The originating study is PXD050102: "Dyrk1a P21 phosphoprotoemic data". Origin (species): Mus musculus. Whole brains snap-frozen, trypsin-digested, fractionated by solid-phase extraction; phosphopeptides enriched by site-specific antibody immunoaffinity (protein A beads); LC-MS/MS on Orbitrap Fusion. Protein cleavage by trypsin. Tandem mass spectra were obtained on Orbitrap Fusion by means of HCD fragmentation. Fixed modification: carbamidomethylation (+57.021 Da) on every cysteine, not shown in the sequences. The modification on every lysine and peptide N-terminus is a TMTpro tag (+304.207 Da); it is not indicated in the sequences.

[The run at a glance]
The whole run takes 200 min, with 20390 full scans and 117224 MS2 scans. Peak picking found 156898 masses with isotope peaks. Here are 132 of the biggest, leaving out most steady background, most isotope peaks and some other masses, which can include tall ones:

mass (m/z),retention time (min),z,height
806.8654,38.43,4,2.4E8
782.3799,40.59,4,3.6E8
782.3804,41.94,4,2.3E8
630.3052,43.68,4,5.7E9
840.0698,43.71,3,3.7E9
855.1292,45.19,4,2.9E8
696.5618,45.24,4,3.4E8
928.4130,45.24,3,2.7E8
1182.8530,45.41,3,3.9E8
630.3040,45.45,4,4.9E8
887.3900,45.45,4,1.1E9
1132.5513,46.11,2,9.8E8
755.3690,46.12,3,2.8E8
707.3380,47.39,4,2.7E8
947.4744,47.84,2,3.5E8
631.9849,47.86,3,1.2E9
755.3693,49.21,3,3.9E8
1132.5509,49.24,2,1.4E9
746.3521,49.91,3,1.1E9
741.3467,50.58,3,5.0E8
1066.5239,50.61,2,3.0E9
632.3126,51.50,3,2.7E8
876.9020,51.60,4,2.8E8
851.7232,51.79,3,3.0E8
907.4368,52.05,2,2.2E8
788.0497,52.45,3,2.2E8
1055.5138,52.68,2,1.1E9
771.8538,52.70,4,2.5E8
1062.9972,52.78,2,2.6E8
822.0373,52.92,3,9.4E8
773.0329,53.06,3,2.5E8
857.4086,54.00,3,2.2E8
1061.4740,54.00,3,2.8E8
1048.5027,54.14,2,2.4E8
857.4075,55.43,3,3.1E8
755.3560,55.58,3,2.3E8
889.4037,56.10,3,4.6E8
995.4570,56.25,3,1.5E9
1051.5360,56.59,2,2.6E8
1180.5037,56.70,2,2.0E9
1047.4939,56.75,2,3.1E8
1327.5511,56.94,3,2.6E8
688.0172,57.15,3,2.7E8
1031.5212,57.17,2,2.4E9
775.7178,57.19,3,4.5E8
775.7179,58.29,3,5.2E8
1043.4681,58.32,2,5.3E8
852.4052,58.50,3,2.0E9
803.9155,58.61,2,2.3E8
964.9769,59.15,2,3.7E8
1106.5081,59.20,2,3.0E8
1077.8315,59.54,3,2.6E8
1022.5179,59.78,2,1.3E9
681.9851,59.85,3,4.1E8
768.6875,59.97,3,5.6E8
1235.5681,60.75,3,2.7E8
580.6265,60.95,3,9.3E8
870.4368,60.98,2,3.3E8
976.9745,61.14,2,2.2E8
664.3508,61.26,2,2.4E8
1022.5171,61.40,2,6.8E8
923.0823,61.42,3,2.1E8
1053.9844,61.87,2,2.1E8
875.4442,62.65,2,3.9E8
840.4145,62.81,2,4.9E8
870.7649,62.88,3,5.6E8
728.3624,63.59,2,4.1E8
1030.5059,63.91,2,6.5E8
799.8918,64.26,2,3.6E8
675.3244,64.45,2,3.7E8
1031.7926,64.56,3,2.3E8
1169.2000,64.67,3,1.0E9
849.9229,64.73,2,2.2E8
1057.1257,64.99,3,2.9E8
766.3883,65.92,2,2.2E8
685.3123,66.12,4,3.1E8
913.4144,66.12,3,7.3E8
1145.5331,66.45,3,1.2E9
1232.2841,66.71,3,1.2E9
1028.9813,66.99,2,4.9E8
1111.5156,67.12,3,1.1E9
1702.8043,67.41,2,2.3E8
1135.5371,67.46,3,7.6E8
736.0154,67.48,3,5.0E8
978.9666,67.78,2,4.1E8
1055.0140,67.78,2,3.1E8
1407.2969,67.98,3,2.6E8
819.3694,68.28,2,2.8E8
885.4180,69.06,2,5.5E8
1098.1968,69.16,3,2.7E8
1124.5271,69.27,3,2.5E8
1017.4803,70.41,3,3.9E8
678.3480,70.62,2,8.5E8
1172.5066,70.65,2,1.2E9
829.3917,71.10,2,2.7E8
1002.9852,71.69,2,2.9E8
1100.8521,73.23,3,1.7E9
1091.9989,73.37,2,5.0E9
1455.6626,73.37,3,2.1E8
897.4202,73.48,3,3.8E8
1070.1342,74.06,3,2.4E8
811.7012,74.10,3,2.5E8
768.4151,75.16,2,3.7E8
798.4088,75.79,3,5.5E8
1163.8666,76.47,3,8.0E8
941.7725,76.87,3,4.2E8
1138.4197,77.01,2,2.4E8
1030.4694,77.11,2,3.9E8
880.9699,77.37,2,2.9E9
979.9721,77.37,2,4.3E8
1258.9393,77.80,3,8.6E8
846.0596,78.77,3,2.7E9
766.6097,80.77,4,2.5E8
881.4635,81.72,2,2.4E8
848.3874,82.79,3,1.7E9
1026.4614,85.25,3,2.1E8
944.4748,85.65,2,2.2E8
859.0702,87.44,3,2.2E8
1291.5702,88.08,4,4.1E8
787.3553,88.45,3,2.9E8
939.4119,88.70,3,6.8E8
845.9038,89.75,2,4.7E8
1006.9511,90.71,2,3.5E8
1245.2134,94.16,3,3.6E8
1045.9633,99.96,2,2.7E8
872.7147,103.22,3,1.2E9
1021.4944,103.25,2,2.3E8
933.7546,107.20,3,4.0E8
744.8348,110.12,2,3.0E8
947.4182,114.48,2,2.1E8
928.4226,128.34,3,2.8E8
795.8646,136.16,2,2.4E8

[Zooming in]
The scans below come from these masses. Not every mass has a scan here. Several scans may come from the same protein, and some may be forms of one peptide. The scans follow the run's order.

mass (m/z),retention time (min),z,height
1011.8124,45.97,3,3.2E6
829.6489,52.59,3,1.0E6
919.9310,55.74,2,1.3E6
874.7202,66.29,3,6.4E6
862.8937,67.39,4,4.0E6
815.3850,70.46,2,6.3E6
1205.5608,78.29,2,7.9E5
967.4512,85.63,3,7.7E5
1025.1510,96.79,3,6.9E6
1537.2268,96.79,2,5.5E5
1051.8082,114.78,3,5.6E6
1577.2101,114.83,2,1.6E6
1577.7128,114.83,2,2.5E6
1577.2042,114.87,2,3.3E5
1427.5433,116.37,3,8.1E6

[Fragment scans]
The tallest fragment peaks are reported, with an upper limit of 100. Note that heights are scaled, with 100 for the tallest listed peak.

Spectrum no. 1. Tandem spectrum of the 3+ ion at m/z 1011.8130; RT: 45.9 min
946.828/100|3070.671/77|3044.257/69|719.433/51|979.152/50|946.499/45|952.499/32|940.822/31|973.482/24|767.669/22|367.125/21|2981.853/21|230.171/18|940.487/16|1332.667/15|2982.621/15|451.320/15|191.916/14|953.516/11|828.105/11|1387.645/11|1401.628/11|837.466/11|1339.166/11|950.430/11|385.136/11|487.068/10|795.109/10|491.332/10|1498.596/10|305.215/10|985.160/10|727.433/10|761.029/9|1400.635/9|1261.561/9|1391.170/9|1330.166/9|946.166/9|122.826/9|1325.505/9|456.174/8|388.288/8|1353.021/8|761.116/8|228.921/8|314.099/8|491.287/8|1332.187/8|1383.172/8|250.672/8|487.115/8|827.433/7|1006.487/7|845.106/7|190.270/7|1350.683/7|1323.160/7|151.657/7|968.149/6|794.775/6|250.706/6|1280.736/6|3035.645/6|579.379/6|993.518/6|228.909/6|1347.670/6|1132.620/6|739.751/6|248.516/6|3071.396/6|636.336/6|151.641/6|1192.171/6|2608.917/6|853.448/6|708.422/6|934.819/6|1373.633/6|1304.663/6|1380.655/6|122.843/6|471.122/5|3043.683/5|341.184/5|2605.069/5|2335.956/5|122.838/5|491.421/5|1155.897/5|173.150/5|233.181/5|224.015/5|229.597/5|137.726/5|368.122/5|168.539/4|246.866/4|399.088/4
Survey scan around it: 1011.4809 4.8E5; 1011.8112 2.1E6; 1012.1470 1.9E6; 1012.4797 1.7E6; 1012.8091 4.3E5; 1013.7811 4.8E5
Fragment annotation: no ion series assigned
Best hit: no confident match

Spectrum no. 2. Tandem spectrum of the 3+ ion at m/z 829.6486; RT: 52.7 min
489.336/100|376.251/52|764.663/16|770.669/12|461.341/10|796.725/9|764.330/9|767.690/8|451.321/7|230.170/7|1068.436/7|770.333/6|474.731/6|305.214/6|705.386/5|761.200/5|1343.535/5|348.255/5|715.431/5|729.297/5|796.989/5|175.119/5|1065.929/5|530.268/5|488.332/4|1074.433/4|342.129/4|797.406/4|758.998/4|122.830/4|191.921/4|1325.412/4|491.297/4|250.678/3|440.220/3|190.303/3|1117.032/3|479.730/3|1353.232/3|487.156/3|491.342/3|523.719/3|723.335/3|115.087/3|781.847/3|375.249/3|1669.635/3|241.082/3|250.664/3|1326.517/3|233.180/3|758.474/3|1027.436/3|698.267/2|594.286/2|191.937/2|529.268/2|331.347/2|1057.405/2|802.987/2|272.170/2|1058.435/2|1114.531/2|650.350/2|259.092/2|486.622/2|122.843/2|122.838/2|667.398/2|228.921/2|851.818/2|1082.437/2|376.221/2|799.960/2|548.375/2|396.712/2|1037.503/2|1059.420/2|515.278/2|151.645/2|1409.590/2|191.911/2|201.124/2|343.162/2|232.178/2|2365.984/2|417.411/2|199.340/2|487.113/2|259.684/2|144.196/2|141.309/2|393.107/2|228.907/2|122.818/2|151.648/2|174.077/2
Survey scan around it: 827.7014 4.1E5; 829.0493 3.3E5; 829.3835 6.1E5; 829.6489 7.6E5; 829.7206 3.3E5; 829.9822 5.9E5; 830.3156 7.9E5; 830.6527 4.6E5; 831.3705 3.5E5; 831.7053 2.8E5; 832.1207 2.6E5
Fragment annotation:
mz,ion
175.119,y1
729.297,y6
594.286,b2
723.335,b3
440.220,b4(2+)
523.719,b5(2+)
1343.535,y12-H3PO4
474.731,b5-H3PO4(2+)
796.989,precursor-H3PO4(3+)
305.214,cleaved tag
Best hit: CEERS[Phospho]PS[Phospho]FGEDCYGSSR
Reliability: probable, 85%
Also possible: -
Protein: Dual specificity protein kinase CLK3 (Clk3, O35492)

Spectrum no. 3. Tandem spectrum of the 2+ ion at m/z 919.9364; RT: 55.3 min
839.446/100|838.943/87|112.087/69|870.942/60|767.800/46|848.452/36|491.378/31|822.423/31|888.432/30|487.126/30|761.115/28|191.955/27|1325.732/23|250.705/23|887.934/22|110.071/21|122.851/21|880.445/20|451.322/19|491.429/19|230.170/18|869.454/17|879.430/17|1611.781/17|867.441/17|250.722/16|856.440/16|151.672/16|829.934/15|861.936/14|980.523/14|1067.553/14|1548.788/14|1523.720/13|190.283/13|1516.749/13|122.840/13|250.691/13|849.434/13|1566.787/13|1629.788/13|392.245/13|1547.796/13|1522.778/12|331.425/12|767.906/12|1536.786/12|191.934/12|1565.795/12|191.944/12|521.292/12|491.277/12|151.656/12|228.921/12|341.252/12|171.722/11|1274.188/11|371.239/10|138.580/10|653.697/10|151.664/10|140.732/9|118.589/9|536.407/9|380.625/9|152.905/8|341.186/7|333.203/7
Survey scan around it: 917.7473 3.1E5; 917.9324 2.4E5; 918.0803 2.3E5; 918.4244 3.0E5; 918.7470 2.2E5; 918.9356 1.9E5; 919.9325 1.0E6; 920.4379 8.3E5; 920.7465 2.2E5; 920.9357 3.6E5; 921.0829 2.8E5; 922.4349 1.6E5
Fragment annotation: no ion series assigned
Best hit: unassigned

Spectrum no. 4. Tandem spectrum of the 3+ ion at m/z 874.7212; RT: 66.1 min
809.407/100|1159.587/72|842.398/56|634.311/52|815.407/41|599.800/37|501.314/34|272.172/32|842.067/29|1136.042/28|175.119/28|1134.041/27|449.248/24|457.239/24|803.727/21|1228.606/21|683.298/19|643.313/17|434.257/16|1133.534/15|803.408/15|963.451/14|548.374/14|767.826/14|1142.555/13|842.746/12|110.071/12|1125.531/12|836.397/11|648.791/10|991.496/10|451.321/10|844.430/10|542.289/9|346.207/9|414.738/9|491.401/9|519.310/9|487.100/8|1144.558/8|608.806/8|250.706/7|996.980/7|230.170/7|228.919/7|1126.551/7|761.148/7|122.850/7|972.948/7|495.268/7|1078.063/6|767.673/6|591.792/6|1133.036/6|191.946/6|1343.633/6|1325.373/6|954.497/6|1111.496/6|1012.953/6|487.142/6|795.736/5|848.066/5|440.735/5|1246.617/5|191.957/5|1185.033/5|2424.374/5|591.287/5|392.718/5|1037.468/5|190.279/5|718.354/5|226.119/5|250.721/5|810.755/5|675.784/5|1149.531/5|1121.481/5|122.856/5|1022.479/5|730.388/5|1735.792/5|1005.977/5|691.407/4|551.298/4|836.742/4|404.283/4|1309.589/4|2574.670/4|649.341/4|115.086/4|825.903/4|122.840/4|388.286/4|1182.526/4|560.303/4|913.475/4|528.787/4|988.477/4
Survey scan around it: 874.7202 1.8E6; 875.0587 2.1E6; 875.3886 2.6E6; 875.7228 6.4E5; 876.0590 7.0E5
Fragment annotation:
mz,ion
175.119,y1
501.314,y4
730.388,y6
844.430,y7
991.496,y8
1159.587,y10
434.257,b1
691.407,b3
346.207,b3(2+)
414.738,b4(2+)
648.791,b7(2+)
1142.555,y10-NH3
1228.606,y11-H3PO4
1343.633,y12-H3PO4
449.248,b5-H3PO4(2+)
542.289,b6-H3PO4(2+)
599.800,b7-H3PO4(2+)
683.298,b8-H3PO4(2+)
1111.496,b16-H3PO4(2+)
842.067,precursor-H3PO4(3+)
110.071,imm. H
842.398,precursor-H3PO4(3+) 13C
Best hit: ETRHS[Phospho]WDS[Phospho]PAFNNDVVQR
Reliability: confident, 99%
Also possible: -
Protein: IQ motif and SEC7 domain-containing protein 2 (Iqsec2, Q5DU25)

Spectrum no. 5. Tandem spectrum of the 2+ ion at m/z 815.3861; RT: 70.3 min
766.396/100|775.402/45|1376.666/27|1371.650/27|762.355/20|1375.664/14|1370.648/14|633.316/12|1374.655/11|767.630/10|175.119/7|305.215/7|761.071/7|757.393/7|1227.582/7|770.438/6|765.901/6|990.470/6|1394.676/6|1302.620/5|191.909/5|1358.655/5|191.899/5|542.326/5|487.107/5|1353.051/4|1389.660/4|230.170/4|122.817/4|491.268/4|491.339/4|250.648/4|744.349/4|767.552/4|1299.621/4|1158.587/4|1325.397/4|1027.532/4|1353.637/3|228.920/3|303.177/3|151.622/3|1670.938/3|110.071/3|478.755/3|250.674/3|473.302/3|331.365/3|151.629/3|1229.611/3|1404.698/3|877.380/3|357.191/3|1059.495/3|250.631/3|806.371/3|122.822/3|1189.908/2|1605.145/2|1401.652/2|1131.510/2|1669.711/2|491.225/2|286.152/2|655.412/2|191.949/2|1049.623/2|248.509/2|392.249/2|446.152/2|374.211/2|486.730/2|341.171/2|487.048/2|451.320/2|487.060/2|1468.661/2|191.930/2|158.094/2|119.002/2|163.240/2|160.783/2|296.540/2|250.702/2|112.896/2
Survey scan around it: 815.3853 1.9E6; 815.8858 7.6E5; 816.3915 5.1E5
Fragment annotation:
mz,ion
175.119,y1
303.177,y3
374.211,y4
633.316,y7
762.355,y8
877.380,y9
990.470,y10
473.302,b2
158.094,y1-NH3
286.152,y3-NH3
357.191,y4-NH3
744.349,y8-H2O
486.730,y10-H2O(2+)
1059.495,y11-H3PO4
542.326,b3-H3PO4
655.412,b4-H3PO4
770.438,b5-H3PO4
1027.532,b8-H3PO4
1158.587,b9-H3PO4
1229.611,b10-H3PO4
766.396,precursor-H3PO4(2+)
806.371,precursor-H2O(2+)
305.215,cleaved tag
Best hit: PAS[Phospho]LDEGAMAGAR
Reliability: confident, 99%
Also possible: -
Protein: IQ motif and SEC7 domain-containing protein 2 (Iqsec2, Q5DU25)

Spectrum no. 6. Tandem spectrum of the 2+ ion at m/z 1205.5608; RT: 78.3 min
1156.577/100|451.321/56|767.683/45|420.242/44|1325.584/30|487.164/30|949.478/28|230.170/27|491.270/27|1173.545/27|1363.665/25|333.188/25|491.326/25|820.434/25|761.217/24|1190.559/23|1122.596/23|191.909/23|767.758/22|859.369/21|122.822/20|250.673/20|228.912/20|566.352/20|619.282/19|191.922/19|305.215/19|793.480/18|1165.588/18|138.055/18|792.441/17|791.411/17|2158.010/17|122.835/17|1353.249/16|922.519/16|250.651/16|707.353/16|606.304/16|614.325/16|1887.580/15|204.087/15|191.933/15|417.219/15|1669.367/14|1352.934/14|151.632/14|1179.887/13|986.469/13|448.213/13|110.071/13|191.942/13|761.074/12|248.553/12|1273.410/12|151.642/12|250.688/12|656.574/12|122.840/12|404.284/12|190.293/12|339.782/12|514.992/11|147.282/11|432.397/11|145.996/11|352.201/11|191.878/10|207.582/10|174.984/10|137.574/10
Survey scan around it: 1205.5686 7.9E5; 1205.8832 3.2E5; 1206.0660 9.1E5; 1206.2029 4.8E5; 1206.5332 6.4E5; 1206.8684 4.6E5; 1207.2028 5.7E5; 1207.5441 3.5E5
Fragment annotation:
mz,ion
451.321,y1
566.352,y2
793.480,y4
922.519,y5
1122.596,y7
420.242,b1
606.304,b3
707.353,b4
820.434,b5
949.478,b6
1363.665,y10-H3PO4
1190.559,b9-H3PO4
792.441,a5
1156.577,precursor-H3PO4(2+)
305.215,cleaved tag
Best hit: DGETLEGS[Phospho]DAEENLDK
Reliability: confident, 99%
Also possible: -
Protein: Chromodomain-helicase-DNA-binding protein 7 (Chd7, A2AJK6)

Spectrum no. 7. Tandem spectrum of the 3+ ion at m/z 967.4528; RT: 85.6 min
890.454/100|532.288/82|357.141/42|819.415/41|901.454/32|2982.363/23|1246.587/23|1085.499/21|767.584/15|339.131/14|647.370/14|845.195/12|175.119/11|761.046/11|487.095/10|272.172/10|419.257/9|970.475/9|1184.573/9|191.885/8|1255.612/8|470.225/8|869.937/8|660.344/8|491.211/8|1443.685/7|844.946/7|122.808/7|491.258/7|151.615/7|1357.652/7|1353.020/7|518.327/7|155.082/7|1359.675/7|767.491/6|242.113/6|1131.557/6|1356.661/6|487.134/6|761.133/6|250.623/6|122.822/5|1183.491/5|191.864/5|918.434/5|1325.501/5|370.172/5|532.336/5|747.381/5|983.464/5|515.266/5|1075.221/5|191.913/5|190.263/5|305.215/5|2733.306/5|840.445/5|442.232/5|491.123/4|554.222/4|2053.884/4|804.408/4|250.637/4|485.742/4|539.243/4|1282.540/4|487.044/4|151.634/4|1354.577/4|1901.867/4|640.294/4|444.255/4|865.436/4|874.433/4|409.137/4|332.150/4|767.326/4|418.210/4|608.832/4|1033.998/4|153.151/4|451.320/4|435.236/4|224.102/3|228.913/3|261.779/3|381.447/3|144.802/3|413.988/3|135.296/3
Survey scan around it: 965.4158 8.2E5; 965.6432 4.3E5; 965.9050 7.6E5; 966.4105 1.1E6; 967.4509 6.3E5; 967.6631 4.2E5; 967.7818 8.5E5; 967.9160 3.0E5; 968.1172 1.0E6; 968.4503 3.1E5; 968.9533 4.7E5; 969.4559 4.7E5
Fragment annotation:
mz,ion
175.119,y1
435.236,y3
532.288,y4
660.344,y5
747.381,y6
804.408,y7
901.454,y8
1183.491,y10
1282.540,y11
419.257,b1
518.327,b2
647.370,b3
819.415,b5
890.454,b6
1131.557,b9
1246.587,b10
1359.675,b11
418.210,y3-NH3
515.266,y4-NH3
485.742,y9-H3PO4(2+)
1085.499,y10-H3PO4
1184.573,y11-H3PO4
1255.612,y12-H3PO4
1356.661,y13-H3PO4
1443.685,y14-H3PO4
970.475,b7-NH3
155.082,int PG
224.102,int PGS-H2O
242.113,int PGS
357.141,int PGSD
370.172,int PGSQ
470.225,int PGSDL
305.215,cleaved tag
Best hit: NVEGDAPGSDLSTAVDS[Phospho]PGSQPPYR
Reliability: confident, 99%
Also possible: -
Protein: IQ motif and SEC7 domain-containing protein 2 (Iqsec2, Q5DU25)

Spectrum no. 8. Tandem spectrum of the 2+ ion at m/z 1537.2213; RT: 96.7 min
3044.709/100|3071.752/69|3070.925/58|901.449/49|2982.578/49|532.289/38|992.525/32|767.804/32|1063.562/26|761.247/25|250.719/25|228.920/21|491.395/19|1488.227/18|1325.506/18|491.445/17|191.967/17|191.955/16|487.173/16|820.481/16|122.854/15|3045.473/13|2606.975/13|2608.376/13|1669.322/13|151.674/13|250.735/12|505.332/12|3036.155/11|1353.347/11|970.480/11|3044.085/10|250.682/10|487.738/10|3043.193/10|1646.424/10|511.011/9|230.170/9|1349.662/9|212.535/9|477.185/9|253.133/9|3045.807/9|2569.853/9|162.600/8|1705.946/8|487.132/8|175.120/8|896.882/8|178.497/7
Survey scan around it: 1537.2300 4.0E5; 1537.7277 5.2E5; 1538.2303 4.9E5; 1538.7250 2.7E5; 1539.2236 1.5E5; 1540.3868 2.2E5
Fragment annotation:
mz,ion
175.120,y1
532.289,y4
901.449,y8
505.332,b2
820.481,b5
992.525,b7
1063.562,b8
970.480,y9-H3PO4
1488.227,precursor-H3PO4(2+)
Best hit: TVSVEGDAPGSDLSTAVDS[Phospho]PGSQPPYR
Reliability: likely, 80%
Also possible: TVSVEGDAPGS[Phospho]DLSTAVDSPGSQPPYR (unlikely, 5%)
The fragments leave the site open.
Protein: a variant or close relative of IQ motif and SEC7 domain-containing protein 2 (Iqsec2, Q5DU25)

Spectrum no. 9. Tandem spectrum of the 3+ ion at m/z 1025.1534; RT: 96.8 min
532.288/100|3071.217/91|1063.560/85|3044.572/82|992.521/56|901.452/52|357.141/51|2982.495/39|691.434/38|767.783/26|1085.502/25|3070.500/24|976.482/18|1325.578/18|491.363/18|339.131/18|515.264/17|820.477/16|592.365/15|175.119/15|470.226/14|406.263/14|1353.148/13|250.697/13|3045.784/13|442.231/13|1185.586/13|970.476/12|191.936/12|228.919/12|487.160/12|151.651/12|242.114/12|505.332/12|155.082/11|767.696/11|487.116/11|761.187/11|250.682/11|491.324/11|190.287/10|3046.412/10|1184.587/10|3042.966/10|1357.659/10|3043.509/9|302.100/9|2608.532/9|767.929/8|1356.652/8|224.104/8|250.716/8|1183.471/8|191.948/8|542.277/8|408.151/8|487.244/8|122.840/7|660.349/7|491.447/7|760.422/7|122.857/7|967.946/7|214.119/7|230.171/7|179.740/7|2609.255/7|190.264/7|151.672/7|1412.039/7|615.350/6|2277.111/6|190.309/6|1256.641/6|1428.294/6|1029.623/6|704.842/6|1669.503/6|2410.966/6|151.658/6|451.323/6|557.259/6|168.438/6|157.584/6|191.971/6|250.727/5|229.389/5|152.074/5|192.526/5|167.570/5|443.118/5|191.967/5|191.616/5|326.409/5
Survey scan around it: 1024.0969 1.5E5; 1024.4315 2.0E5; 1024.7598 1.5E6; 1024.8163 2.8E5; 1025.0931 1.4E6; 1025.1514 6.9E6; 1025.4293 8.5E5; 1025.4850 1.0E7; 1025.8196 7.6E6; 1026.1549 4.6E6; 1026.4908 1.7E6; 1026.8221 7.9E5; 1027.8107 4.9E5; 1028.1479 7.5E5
Fragment annotation:
mz,ion
175.119,y1
532.288,y4
660.349,y5
901.452,y8
1183.471,y10
406.263,b1
505.332,b2
592.365,b3
691.434,b4
820.477,b5
992.521,b7
1063.560,b8
515.264,y4-NH3
442.231,y8-H2O(2+)
970.476,y9-H3PO4
1085.502,y10-H3PO4
1356.652,y13-H3PO4
1325.578,y26-H2O(2+)
224.104,int PGS-H2O
242.114,int PGS
302.100,int EGD
357.141,int PGSD
470.226,int PGSDL
557.259,int PGSDLS
1357.659,y13-H3PO4 13C
Best hit: TVSVEGDAPGSDLSTAVDS[Phospho]PGSQPPYR
Reliability: confident, 98%
Also possible: -
Protein: a variant or close relative of IQ motif and SEC7 domain-containing protein 2 (Iqsec2, Q5DU25)

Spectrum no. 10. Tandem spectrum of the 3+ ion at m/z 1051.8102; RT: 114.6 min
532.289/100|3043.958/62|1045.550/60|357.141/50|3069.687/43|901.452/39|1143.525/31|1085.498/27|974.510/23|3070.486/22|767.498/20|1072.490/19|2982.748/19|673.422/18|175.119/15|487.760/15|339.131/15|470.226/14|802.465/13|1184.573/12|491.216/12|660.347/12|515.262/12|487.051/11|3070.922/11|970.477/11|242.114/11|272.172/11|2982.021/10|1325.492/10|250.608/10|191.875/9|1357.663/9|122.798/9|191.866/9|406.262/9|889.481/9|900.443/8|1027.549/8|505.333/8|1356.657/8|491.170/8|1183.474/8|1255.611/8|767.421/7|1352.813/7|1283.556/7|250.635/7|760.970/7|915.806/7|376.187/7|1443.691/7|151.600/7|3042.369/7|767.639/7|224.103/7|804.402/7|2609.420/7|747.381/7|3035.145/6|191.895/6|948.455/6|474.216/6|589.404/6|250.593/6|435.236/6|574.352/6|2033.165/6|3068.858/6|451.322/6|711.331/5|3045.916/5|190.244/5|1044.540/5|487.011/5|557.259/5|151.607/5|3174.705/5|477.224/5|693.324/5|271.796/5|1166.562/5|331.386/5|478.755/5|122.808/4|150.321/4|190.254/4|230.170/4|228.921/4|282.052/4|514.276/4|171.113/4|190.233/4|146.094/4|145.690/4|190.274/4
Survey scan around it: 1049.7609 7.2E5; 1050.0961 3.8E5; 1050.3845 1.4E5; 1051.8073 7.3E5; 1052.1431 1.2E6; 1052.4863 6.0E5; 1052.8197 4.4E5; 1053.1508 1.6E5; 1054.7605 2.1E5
Relative to scan 9, this peptide measures about 79.97 Da heavier. Shared peaks include that scan's b1, b2, y1, y4, y5, y8 and y10. Shifted by that mass: scan 9's b5 to 900.443, b7 to 1072.490, b8 to 1143.525.
Fragment annotation:
mz,ion
175.119,y1
435.236,y3
532.289,y4
660.347,y5
747.381,y6
804.402,y7
901.452,y8
1183.474,y10
406.262,b1
505.333,b2
900.443,b5
1072.490,b7
1143.525,b8
514.276,y4-H2O
515.262,y4-NH3
970.477,y9-H3PO4
1085.498,y10-H3PO4
1184.573,y11-H3PO4
1255.611,y12-H3PO4
1356.657,y13-H3PO4
1443.691,y14-H3PO4
574.352,b3-H3PO4
673.422,b4-H3PO4
802.465,b5-H3PO4
974.510,b7-H3PO4
1045.550,b8-H3PO4
171.113,int AV
224.103,int PGS-H2O
242.114,int PGS
357.141,int PGSD
470.226,int PGSDL
557.259,int PGSDLS
1357.663,y13-H3PO4 13C
Best hit: TVS[Phospho]VEGDAPGSDLSTAVDS[Phospho]PGSQPPYR
Reliability: confident, 99%
Also possible: -
Protein: a variant or close relative of IQ motif and SEC7 domain-containing protein 2 (Iqsec2, Q5DU25)

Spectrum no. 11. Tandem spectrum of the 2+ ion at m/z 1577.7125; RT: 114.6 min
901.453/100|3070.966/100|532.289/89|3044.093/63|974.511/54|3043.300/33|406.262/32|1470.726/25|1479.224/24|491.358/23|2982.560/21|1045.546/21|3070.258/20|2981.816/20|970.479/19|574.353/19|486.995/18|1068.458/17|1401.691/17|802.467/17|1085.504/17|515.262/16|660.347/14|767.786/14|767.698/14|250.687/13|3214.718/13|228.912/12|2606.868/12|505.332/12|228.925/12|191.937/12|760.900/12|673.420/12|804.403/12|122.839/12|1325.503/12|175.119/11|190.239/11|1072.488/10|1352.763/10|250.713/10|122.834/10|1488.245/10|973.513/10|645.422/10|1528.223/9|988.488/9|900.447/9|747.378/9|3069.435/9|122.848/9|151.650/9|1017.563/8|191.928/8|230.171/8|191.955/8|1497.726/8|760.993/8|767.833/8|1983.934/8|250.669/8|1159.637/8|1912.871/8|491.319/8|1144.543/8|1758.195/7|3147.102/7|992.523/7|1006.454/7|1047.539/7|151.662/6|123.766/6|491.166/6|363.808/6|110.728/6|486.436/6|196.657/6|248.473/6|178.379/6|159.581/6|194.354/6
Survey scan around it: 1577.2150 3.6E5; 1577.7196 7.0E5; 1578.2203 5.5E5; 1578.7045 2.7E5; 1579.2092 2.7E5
Fragment annotation:
mz,ion
175.119,y1
532.289,y4
660.347,y5
747.378,y6
804.403,y7
901.453,y8
1068.458,y9
406.262,b1
505.332,b2
900.447,b5
1072.488,b7
515.262,y4-NH3
970.479,y9-H3PO4
1085.504,y10-H3PO4
1983.934,y20-H3PO4
574.353,b3-H3PO4
673.420,b4-H3PO4
802.467,b5-H3PO4
974.511,b7-H3PO4
1045.546,b8-H3PO4
1401.691,b12-H3PO4
1528.223,precursor-H3PO4(2+)
Best hit: TVS[Phospho]VEGDAPGSDLSTAVDS[Phospho]PGSQPPYR with an M+1 precursor
Reliability: confident, 98%
Also possible: -
Protein: a variant or close relative of IQ motif and SEC7 domain-containing protein 2 (Iqsec2, Q5DU25)

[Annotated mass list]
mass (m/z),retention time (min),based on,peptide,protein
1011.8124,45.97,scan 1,no label,-
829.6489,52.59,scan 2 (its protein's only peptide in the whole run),CEERS[Phospho]PS[Phospho]FGEDCYGSSR,Clk3 (rests on one peptide)
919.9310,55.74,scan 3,no label,-
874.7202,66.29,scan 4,ETRHS[Phospho]WDS[Phospho]PAFNNDVVQR,Iqsec2
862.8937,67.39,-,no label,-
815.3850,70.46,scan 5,PAS[Phospho]LDEGAMAGAR,Iqsec2
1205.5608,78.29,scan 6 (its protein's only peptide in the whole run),DGETLEGS[Phospho]DAEENLDK,Chd7 (rests on one peptide)
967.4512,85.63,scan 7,NVEGDAPGSDLSTAVDS[Phospho]PGSQPPYR,Iqsec2
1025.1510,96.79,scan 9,TVSVEGDAPGSDLSTAVDS[Phospho]PGSQPPYR,a variant or close relative of Iqsec2
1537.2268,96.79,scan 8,TVSVEGDAPGSDLSTAVDS[Phospho]PGSQPPYR (site uncertain),a variant or close relative of Iqsec2
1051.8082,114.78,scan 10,TVS[Phospho]VEGDAPGSDLSTAVDS[Phospho]PGSQPPYR,a variant or close relative of Iqsec2
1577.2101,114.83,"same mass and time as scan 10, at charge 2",TVS[Phospho]VEGDAPGSDLSTAVDS[Phospho]PGSQPPYR,a variant or close relative of Iqsec2
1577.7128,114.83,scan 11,TVS[Phospho]VEGDAPGSDLSTAVDS[Phospho]PGSQPPYR with an M+1 precursor,a variant or close relative of Iqsec2
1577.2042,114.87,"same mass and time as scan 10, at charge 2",TVS[Phospho]VEGDAPGSDLSTAVDS[Phospho]PGSQPPYR,a variant or close relative of Iqsec2
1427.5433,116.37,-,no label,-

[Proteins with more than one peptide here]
- Scans 4, 5, 7, 8, 9, 10 and 11: 4 peptides of IQ motif and SEC7 domain-containing protein 2 (Iqsec2, Q5DU25) or of its close relatives.